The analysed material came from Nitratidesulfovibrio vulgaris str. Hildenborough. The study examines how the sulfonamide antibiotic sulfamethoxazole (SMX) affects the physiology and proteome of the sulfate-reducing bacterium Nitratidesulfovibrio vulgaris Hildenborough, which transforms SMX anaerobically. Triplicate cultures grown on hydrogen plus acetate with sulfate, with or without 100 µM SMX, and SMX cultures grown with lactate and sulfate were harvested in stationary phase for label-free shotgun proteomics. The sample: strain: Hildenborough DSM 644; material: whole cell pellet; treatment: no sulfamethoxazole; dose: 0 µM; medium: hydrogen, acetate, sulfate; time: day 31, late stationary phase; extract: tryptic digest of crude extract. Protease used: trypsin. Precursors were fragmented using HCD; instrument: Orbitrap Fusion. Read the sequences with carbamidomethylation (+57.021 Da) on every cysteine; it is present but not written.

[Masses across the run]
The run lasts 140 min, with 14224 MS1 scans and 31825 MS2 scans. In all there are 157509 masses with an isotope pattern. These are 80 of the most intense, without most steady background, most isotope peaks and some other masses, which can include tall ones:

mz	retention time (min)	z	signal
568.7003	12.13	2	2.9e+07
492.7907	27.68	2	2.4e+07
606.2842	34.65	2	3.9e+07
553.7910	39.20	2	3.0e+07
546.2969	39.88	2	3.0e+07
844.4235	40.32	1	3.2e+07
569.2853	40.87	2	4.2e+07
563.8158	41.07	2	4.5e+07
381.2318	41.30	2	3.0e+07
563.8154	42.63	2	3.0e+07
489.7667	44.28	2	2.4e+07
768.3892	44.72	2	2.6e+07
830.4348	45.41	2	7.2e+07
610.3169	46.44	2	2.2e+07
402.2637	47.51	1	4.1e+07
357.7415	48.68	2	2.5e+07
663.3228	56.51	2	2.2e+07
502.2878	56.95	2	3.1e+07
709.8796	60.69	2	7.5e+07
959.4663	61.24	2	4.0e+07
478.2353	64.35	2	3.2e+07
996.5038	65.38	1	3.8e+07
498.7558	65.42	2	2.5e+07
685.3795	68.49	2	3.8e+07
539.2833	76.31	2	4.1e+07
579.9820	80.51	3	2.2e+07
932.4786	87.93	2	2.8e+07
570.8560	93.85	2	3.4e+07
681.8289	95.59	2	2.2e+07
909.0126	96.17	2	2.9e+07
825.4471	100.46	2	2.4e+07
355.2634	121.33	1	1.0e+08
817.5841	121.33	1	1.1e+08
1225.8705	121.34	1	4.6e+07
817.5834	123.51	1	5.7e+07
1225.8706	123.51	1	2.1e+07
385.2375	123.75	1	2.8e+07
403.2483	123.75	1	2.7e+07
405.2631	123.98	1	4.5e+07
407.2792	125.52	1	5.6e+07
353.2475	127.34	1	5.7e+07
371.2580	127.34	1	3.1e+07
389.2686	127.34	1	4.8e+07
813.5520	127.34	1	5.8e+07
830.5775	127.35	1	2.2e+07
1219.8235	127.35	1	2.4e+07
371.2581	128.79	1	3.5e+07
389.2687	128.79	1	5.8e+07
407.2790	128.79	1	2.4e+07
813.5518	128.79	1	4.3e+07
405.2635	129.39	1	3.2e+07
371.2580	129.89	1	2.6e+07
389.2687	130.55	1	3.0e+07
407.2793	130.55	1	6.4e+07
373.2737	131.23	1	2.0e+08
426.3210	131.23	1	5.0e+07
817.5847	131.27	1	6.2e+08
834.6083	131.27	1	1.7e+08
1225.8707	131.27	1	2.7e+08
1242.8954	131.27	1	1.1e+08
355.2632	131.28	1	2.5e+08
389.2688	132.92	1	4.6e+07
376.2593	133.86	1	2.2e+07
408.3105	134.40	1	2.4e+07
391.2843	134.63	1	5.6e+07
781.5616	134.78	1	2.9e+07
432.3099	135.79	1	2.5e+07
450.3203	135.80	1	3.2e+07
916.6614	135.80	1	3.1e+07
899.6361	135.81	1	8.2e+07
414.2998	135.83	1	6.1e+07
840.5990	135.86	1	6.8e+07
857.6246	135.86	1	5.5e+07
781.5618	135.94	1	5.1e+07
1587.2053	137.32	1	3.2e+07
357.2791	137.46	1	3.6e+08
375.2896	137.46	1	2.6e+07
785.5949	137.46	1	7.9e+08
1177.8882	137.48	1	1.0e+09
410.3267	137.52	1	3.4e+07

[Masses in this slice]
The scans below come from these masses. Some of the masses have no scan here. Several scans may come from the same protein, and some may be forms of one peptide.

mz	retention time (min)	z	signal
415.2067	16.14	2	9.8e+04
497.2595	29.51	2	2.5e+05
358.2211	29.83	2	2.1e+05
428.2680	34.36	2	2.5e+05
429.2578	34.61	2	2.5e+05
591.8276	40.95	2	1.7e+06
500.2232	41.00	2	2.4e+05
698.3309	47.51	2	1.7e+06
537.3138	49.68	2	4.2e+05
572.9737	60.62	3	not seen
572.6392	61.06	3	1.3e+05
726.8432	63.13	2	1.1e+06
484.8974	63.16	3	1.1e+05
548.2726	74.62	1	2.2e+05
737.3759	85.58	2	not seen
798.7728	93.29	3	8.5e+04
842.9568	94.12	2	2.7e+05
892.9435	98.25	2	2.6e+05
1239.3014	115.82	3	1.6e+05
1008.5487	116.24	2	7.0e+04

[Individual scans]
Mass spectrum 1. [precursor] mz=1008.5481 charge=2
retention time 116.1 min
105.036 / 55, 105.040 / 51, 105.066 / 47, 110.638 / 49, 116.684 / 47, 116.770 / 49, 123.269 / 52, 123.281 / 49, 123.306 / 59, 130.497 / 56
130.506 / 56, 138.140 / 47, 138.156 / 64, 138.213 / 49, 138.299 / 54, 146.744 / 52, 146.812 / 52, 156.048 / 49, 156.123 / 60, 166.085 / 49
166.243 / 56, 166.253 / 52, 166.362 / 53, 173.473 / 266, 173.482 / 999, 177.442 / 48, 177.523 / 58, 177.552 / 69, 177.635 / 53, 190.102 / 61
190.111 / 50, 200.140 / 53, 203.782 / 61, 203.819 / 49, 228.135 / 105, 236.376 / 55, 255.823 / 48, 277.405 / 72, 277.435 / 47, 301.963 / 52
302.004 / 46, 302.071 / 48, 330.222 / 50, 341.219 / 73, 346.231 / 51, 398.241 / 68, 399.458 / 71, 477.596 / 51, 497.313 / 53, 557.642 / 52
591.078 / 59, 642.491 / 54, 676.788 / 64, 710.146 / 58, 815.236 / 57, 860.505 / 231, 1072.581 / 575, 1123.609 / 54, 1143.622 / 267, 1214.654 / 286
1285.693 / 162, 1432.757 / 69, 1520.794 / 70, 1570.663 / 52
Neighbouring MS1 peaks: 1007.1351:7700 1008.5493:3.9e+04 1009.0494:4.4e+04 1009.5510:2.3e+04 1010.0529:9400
Leading candidate: NLLGVSFAAAPDFPTQVLR - 99%
Ions assigned:
860.505  y(7)
1072.581  y(9)
1143.622  y(10)
1214.654  y(11)
1285.693  y(12)
1432.757  y(13)
228.135  b(2)
341.219  b(3)
398.241  b(4)
497.313  b(5)
200.140  a(2)

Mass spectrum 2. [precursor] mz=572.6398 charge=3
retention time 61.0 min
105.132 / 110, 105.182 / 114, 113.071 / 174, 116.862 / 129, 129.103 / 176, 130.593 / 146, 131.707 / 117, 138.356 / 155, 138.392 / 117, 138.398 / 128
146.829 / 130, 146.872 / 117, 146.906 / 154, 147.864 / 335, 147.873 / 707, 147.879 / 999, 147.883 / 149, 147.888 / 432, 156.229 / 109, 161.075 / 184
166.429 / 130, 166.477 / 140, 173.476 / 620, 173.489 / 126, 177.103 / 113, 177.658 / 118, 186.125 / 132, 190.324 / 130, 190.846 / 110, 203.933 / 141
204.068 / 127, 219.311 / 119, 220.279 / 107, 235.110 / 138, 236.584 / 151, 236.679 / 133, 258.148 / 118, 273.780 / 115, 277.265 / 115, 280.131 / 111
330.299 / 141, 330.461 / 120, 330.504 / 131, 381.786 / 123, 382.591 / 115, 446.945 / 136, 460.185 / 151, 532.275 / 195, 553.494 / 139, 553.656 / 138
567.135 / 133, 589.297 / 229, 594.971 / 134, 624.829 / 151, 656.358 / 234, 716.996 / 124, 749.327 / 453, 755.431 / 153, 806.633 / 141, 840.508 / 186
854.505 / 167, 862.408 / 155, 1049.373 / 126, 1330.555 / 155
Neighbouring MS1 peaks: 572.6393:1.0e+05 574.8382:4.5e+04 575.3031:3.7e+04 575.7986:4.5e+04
Leading candidate: VEKGEVLVICGPSGSGK - 90%
Ions assigned:
532.275  y(6)
589.297  y(7)
749.327  y(8)
862.408  y(9)
755.431  b(7)
854.505  b(8)
129.103  y(1)-H2O
186.125  y(2)-H2O

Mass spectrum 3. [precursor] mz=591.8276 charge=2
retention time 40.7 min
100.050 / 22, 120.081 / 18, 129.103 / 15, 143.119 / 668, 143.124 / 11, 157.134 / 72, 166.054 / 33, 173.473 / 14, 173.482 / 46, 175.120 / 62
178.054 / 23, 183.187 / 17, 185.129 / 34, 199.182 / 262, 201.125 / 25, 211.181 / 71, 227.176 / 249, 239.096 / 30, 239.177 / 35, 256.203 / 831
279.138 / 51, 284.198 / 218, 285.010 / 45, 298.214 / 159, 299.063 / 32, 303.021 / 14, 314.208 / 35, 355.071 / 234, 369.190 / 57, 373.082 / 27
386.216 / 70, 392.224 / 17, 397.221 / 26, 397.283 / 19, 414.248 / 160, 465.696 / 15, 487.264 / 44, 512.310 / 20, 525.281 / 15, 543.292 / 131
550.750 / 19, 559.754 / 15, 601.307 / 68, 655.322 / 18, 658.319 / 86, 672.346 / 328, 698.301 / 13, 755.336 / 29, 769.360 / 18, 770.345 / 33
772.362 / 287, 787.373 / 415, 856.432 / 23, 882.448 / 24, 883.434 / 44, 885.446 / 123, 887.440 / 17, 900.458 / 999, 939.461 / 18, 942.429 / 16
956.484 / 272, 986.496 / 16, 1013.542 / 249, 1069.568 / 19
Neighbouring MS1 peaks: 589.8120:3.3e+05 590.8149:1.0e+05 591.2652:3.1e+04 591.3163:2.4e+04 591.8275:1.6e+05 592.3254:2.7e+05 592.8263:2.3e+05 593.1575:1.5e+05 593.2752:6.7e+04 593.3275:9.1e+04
Leading candidate: LLAINDEPAAR - 99%
Ions assigned:
175.120  y(1)
414.248  y(4)
543.292  y(5)
658.319  y(6)
772.362  y(7)
885.446  y(8)
956.484  y(9)
1069.568  y(10)
227.176  b(2)
298.214  b(3)
397.221  y(4)-NH3
525.281  y(5)-H2O
755.336  y(7)-NH3
939.461  y(9)-NH3
199.182  a(2)

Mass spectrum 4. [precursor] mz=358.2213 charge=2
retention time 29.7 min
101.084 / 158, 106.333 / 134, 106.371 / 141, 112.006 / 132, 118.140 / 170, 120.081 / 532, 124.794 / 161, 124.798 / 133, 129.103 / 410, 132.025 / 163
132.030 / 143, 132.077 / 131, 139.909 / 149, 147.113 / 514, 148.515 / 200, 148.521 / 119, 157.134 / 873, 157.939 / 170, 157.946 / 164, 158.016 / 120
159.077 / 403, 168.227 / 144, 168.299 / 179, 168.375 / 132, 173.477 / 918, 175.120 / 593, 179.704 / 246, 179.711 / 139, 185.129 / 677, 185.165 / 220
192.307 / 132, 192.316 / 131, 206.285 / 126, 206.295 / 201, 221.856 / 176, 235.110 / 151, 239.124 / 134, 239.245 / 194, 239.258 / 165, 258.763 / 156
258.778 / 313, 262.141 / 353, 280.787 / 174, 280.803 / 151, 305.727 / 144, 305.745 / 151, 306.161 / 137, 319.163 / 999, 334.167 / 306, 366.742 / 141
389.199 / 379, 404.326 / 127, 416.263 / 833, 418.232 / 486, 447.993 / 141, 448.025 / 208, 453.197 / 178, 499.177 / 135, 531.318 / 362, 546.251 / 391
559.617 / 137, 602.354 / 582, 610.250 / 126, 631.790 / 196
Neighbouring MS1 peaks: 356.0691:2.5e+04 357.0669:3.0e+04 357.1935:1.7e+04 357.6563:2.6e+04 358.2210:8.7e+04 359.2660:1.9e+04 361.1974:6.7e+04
Leading candidate: IALVGDK - 99%
Ions assigned:
147.113  y(1)
262.141  y(2)
319.163  y(3)
418.232  y(4)
531.318  y(5)
602.354  y(6)
185.129  b(2)
129.103  y(1)-H2O
157.134  a(2)

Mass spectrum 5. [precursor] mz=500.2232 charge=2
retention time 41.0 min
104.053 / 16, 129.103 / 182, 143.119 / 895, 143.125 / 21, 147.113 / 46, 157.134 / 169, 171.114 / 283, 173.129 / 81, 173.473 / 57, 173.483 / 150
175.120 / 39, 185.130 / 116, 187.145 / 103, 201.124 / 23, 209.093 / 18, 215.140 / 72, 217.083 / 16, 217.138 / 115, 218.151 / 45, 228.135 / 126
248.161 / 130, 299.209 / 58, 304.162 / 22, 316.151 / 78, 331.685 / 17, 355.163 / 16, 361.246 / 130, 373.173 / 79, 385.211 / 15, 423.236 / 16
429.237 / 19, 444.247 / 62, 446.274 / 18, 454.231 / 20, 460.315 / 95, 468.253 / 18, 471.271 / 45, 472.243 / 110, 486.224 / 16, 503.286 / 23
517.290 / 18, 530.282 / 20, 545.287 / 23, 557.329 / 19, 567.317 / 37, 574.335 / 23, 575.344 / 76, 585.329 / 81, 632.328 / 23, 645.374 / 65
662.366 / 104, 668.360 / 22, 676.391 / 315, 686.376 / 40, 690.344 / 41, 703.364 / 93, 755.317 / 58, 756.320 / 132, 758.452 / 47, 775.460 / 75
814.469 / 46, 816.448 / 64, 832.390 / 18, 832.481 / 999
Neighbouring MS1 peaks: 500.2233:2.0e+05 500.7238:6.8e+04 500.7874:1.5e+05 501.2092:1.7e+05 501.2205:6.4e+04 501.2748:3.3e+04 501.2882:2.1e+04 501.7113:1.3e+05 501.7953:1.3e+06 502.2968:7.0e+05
Leading candidate: unidentified

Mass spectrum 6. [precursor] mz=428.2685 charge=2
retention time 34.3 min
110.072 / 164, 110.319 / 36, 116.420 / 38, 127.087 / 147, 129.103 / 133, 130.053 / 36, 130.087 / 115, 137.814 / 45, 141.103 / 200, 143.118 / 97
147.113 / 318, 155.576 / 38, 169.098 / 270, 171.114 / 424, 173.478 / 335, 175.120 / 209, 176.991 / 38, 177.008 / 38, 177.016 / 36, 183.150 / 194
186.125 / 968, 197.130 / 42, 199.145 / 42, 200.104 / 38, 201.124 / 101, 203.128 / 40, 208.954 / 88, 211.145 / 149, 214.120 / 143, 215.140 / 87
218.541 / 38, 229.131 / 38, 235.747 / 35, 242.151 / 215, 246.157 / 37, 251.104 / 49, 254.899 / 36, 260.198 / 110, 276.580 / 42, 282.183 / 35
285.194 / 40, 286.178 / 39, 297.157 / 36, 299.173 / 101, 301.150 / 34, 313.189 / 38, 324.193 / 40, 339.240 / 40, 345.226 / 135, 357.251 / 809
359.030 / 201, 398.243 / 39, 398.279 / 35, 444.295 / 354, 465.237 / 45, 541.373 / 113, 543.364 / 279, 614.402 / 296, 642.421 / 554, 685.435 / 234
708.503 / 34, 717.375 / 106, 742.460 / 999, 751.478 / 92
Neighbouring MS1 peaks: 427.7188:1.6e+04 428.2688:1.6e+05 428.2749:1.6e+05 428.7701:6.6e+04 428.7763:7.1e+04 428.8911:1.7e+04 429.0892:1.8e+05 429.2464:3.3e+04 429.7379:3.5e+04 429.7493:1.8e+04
Leading candidate: NVTLAPIK - 80%
Ions assigned:
147.113  y(1)
260.198  y(2)
357.251  y(3)
541.373  y(5)
642.421  y(6)
214.120  b(2)
129.103  y(1)-H2O
130.087  y(1)-NH3
339.240  y(3)-H2O
297.157  b(3)-H2O
186.125  a(2)
282.183  LAP internal
286.178  TLA internal
Probable co-eluting peptide: IGAAVVVAR [z=2] - b(2) 171.114, y(1) 175.120, b(3) 242.151, y(2) 246.157, b(4) 313.189, y(3) 345.226, y(4) 444.295, y(5) 543.364, y(6) 614.402, y(7) 685.435, y(8) 742.460

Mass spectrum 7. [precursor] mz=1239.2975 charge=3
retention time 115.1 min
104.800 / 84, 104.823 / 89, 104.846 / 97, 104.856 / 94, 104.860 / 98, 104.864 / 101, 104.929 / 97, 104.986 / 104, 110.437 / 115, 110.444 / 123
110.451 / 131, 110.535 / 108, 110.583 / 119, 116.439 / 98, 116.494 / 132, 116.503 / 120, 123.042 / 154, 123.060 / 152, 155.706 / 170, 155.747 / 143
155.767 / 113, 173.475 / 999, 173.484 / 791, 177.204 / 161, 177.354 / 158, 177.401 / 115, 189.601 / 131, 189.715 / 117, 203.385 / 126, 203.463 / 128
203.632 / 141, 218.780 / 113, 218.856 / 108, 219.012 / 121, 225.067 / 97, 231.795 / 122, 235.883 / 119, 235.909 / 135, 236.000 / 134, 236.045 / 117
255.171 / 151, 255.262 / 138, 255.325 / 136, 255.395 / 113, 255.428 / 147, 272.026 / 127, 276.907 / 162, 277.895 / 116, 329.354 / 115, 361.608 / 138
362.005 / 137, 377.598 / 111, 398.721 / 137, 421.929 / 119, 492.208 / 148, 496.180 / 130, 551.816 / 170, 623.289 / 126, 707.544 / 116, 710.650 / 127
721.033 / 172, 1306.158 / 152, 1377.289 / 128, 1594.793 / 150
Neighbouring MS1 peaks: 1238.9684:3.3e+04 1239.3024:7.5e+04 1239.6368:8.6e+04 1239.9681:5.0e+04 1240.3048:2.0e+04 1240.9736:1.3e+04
Leading candidate: unidentified

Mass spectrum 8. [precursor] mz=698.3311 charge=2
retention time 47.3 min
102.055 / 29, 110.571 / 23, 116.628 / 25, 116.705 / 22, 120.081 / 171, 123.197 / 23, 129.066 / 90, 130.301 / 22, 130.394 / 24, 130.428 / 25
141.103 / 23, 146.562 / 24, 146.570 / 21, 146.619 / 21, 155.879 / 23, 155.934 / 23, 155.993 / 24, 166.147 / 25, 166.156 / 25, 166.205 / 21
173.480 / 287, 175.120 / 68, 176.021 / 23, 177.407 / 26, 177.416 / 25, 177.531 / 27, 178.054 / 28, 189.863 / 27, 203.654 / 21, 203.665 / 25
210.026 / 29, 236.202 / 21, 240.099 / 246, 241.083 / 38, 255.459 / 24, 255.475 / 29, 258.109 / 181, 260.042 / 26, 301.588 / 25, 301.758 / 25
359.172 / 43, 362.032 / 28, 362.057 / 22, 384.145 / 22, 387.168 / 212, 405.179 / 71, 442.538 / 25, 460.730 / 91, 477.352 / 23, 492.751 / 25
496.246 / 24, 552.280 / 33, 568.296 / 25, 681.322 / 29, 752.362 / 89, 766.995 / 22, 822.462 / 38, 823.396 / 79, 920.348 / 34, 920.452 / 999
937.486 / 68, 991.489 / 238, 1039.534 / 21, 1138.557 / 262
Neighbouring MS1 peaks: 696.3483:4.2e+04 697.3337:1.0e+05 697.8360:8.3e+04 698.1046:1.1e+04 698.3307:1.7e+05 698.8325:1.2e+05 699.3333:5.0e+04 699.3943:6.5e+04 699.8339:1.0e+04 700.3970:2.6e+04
Leading candidate: EQFAPAAETFER - 99%
Ions assigned:
175.120  y(1)
552.280  y(4)
681.322  y(5)
752.362  y(6)
823.396  y(7)
920.452  y(8)
460.730  y(8) 2+
991.489  y(9)
496.246  y(9) 2+
1138.557  y(10)
258.109  b(2)
405.179  b(3)
240.099  b(2)-H2O
241.083  b(2)-NH3
387.168  b(3)-H2O
102.055  a(1)
120.081  imm F

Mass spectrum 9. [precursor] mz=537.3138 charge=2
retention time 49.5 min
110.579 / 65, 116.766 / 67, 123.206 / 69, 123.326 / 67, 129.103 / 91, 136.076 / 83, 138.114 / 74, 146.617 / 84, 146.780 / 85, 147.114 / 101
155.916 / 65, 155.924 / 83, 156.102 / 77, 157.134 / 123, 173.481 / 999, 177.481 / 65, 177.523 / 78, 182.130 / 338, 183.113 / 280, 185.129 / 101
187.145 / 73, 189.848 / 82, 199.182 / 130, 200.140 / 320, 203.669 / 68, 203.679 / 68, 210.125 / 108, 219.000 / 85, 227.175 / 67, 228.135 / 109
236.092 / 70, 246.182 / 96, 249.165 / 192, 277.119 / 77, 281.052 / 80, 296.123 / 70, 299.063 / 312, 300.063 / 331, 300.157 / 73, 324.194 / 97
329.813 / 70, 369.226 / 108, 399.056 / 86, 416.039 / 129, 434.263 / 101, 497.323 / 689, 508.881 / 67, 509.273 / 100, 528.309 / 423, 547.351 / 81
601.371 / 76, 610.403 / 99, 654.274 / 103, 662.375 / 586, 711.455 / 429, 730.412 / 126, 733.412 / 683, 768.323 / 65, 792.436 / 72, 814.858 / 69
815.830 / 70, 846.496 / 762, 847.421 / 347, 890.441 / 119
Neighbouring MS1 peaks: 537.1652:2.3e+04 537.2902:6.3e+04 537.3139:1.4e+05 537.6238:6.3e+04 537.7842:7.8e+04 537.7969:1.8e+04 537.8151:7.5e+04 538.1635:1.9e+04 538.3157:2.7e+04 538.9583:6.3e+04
Leading candidate: QVLADITSVK - 99%
Ions assigned:
147.114  y(1)
246.182  y(2)
434.263  y(4)
547.351  y(5)
662.375  y(6)
733.412  y(7)
846.496  y(8)
228.135  b(2)
129.103  y(1)-H2O
210.125  b(2)-H2O
324.194  b(3)-NH3
509.273  b(5)-H2O
200.140  a(2)
528.309  p-H2O 2+
300.157  LAD internal

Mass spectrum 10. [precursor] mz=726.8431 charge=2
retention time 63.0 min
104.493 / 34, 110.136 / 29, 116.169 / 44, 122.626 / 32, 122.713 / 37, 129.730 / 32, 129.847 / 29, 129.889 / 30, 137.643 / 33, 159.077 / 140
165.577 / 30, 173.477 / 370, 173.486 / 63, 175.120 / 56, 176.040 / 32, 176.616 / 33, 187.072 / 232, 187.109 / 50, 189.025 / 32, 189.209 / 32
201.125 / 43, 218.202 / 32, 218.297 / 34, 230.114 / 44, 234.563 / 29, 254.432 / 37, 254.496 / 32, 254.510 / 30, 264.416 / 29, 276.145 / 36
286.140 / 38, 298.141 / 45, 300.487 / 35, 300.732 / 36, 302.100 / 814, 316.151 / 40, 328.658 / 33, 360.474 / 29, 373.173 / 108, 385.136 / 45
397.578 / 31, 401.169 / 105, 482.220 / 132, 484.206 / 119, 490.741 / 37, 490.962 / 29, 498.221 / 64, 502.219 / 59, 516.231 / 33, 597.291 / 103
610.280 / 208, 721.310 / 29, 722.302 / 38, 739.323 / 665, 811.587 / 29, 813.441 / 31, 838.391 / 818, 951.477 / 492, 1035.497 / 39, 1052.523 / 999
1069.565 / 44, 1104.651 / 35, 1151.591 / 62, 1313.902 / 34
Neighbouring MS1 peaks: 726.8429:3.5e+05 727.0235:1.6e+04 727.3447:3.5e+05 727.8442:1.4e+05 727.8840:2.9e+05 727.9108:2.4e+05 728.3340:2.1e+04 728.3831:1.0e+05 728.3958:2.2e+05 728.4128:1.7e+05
Leading candidate: DADVTLVEQCFR - 99%
Ions assigned:
175.120  y(1)
482.220  y(3)
610.280  y(4)
739.323  y(5)
838.391  y(6)
951.477  y(7)
1052.523  y(8)
1151.591  y(9)
187.072  b(2)
302.100  b(3)
401.169  b(4)
502.219  b(5)
721.310  y(5)-H2O
722.302  y(5)-NH3
1035.497  y(8)-NH3
484.206  b(5)-H2O
597.291  b(6)-H2O
159.077  a(2)
373.173  a(4)
201.125  VT internal
286.140  ADV internal
298.141  DVT-H2O internal
316.151  DVT internal

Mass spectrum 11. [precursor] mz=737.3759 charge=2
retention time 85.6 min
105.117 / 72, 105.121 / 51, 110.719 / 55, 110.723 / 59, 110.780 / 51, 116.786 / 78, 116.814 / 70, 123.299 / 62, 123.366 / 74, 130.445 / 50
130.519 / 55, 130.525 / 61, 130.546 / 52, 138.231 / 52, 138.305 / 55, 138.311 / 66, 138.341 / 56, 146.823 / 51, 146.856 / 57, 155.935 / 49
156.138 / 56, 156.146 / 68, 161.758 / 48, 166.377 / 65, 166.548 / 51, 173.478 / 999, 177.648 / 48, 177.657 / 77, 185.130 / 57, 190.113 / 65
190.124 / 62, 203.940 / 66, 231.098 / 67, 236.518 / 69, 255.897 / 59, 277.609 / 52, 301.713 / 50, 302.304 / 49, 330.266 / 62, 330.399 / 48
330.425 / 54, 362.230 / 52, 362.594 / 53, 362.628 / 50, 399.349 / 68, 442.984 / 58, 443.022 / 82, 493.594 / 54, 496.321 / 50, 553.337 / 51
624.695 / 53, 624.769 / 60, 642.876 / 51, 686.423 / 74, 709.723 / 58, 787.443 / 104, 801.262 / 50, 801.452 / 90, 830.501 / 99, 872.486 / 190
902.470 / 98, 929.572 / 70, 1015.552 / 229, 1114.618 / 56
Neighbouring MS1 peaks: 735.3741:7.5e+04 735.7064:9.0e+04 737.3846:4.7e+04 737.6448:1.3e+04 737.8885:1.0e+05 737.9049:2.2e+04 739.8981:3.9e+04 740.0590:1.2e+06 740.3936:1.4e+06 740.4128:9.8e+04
Leading candidate: TEEELADALDVLR - 90%
Ions assigned:
686.423  y(6)
801.452  y(7)
872.486  y(8)
1114.618  y(10)
231.098  b(2)

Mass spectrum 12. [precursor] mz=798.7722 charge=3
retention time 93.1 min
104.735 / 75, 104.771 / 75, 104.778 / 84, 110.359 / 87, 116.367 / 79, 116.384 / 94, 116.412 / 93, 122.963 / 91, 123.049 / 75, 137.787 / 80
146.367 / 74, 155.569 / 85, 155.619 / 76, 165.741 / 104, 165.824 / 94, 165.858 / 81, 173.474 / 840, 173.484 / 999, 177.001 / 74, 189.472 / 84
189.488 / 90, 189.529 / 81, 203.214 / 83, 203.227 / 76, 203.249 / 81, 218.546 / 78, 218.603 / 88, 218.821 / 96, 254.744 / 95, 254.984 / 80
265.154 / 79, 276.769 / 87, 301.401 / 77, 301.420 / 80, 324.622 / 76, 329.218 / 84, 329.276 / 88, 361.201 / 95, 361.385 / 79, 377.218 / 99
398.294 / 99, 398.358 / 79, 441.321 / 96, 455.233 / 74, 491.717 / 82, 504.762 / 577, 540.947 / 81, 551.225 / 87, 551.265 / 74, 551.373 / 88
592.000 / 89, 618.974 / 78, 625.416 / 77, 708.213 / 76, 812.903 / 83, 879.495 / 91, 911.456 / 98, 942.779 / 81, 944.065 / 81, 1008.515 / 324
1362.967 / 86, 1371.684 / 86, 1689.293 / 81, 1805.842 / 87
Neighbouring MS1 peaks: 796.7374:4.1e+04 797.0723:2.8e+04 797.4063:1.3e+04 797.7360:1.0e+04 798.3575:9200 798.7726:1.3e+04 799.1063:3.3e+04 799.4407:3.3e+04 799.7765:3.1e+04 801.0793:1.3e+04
Leading candidate: VVGDIPQGLPPLSLPPAPDGDAIR - 60%
Ions assigned:
911.456  y(9)
1008.515  y(10)
504.762  y(10) 2+
879.495  b(9)

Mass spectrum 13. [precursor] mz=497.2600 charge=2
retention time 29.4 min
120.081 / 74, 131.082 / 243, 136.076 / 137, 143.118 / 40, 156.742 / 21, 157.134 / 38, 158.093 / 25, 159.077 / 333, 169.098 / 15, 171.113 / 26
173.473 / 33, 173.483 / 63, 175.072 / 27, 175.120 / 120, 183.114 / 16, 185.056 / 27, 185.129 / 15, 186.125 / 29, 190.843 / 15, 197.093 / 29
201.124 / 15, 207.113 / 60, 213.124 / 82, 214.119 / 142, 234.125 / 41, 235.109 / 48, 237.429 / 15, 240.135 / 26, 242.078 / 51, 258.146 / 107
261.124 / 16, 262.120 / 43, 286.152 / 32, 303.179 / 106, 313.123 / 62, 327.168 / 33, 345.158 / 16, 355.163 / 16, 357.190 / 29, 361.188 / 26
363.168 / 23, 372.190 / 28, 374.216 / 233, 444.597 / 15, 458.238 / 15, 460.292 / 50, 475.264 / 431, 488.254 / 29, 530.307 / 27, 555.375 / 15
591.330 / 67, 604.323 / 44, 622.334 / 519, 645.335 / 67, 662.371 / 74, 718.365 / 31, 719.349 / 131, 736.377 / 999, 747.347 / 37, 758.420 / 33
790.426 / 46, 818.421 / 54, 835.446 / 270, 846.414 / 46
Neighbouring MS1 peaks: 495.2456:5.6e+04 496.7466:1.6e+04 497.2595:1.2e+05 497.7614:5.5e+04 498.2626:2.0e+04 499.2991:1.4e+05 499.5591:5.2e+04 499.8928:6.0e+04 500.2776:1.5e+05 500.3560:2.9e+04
Leading candidate: SAVNFTAGAR - 99%
Ions assigned:
175.120  y(1)
303.179  y(3)
374.216  y(4)
475.264  y(5)
622.334  y(6)
736.377  y(7)
835.446  y(8)
159.077  b(2)
258.146  b(3)
372.190  b(4)
158.093  y(1)-NH3
286.152  y(3)-NH3
357.190  y(4)-NH3
458.238  y(5)-NH3
604.323  y(6)-H2O
718.365  y(7)-H2O
719.349  y(7)-NH3
818.421  y(8)-NH3
240.135  b(3)-H2O
355.163  b(4)-NH3
131.082  a(2)
488.254  p-H2O 2+
143.118  AV-CO internal
171.113  AV internal
186.125  VN-CO internal
214.119  VN internal
234.125  NF-CO internal
262.120  NF internal
345.158  NFT-H2O internal
361.188  VNF internal
363.168  NFT internal
120.081  imm F

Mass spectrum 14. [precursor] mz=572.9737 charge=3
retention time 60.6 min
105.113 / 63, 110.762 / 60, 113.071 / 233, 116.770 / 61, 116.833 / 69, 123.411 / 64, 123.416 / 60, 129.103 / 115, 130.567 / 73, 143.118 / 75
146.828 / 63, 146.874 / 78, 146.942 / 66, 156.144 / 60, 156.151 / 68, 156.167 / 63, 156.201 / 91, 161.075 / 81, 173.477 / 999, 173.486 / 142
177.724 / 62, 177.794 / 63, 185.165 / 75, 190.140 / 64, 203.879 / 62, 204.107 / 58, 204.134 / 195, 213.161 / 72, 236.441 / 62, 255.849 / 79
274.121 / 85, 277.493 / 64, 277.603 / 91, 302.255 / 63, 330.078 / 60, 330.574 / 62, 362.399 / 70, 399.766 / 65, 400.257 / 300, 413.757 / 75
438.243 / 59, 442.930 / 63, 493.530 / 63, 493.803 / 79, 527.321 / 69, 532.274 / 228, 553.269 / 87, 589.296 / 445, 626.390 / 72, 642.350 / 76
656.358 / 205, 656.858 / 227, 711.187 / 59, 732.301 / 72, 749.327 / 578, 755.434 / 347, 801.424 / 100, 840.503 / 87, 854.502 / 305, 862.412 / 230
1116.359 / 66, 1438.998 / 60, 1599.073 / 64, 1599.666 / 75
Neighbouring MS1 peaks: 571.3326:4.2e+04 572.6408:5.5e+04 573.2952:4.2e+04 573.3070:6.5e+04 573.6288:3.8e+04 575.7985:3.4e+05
Leading candidate: VEKGEVLVICGPSGSGK selected as M+1 - 90%
Ions assigned:
204.134  y(2)
532.274  y(6)
589.296  y(7)
749.327  y(8)
862.412  y(9)
642.350  b(6)
755.434  b(7)
854.502  b(8)
129.103  y(1)-H2O
732.301  y(8)-NH3

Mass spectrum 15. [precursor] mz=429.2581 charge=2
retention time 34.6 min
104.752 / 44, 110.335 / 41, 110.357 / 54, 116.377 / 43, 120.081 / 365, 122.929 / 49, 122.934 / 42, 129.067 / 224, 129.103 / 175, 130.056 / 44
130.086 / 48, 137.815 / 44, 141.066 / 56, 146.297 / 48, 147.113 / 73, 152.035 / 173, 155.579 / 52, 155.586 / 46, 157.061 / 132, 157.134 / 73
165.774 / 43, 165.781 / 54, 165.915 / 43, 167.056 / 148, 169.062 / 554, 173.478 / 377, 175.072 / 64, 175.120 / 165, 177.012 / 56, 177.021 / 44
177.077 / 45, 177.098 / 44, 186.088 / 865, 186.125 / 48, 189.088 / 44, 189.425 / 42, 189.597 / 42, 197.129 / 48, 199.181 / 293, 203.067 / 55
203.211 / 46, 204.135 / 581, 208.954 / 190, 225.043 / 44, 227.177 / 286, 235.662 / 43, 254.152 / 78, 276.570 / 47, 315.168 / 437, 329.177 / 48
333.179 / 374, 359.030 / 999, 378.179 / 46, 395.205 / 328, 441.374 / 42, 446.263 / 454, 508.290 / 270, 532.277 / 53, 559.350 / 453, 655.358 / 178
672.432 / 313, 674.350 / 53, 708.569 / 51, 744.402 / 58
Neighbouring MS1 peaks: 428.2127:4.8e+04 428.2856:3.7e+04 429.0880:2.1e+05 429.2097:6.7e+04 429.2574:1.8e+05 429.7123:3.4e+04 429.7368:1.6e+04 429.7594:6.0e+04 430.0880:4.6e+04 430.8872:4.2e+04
Leading candidate: GQILLEGK - 99%
Ions assigned:
147.113  y(1)
204.135  y(2)
333.179  y(3)
446.263  y(4)
559.350  y(5)
672.432  y(6)
186.088  b(2)
129.103  y(1)-H2O
130.086  y(1)-NH3
186.125  y(2)-H2O
315.168  y(3)-H2O
169.062  b(2)-NH3
199.181  IL-CO internal
227.177  IL internal

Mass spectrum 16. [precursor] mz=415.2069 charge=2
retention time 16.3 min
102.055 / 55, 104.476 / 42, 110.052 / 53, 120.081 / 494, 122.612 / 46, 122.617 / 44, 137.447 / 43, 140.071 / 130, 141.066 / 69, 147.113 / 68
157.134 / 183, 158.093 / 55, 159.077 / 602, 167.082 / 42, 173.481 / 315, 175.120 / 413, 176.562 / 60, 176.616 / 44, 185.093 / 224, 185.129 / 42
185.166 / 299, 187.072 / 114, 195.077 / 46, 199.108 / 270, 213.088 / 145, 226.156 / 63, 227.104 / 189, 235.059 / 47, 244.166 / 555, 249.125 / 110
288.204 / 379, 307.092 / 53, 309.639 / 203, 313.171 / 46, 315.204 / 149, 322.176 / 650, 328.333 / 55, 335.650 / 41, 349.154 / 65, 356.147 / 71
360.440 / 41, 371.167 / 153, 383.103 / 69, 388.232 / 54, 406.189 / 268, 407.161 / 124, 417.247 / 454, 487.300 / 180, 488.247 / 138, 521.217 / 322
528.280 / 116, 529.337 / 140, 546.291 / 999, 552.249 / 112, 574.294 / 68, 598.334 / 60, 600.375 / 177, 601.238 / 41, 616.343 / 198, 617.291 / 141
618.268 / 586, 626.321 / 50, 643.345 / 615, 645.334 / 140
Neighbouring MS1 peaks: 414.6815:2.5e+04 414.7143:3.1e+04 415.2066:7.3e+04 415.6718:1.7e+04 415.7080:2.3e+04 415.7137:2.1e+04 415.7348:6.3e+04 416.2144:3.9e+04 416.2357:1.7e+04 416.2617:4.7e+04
Leading candidate: DAPEELR - 90%
Ions assigned:
175.120  y(1)
288.204  y(2)
417.247  y(3)
546.291  y(4)
643.345  y(5)
322.176  y(5) 2+
187.072  b(2)
158.093  y(1)-NH3
528.280  y(4)-H2O
626.321  y(5)-NH3
313.171  y(5)-H2O 2+
159.077  a(2)
356.147  PEE internal
102.055  imm E

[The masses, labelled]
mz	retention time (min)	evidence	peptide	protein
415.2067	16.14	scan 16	DAPEELR	Uncharacterized protein (Q72D84)
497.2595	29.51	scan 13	SAVNFTAGAR	Sulfate permease, putative (Q72G10)
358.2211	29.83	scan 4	IALVGDK	Prephenate dehydrogenase (Q72EV4)
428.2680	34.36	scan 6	NVTLAPIK (uncertain)	Amino acid ABC transporter, ATP-binding protein (Q729K7), if the peptide is right
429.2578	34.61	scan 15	GQILLEGK	Amino acid ABC transporter, ATP-binding protein (Q729K7)
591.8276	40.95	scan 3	LLAINDEPAAR	Uncharacterized protein (Q72D84)
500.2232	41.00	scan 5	unlabelled	-
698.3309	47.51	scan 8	EQFAPAAETFER	Uncharacterized protein (Q72D84)
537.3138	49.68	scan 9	QVLADITSVK	Prephenate dehydrogenase (Q72EV4)
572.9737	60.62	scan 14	VEKGEVLVICGPSGSGK selected as M+1	Amino acid ABC transporter, ATP-binding protein (Q729K7)
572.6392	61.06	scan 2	VEKGEVLVICGPSGSGK	Amino acid ABC transporter, ATP-binding protein (Q729K7)
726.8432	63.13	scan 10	DADVTLVEQCFR	Prephenate dehydrogenase (Q72EV4)
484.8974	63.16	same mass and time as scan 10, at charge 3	DADVTLVEQCFR	Prephenate dehydrogenase (Q72EV4)
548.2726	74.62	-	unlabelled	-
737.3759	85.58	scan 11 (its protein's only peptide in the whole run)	TEEELADALDVLR	3'-5' exonuclease domain protein (Q72D48) (rests on one peptide)
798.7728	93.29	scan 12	VVGDIPQGLPPLSLPPAPDGDAIR (uncertain)	Sulfate permease, putative (Q72G10), if the peptide is right
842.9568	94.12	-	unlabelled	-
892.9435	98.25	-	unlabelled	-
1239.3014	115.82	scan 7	unlabelled	-
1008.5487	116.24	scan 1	NLLGVSFAAAPDFPTQVLR	Sulfate permease, putative (Q72G10)

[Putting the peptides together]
- Scans 1 and 13: 2 peptides of Sulfate permease, putative (DVU_0053, Q72G10). These scans cover residues 217-235 and 380-389 of its 653 residues. Scan 12 may belong here too.
- Scans 2, 14 and 15: 2 peptides of Amino acid ABC transporter, ATP-binding protein (DVU_2343, Q729K7). These scans cover residues 26-42 and 58-65 of its 242 residues. Scan 6 may belong here too.
- Scans 3, 8 and 16: 3 peptides of Uncharacterized protein (DVU_1045, Q72D84). These scans cover residues 128-150 and 179-185 of its 198 residues.
- Scans 4, 9 and 10: 3 peptides of Prephenate dehydrogenase (DVU_0464, Q72EV4). These scans cover residues 3-9, 73-82 and 125-136 of its 255 residues.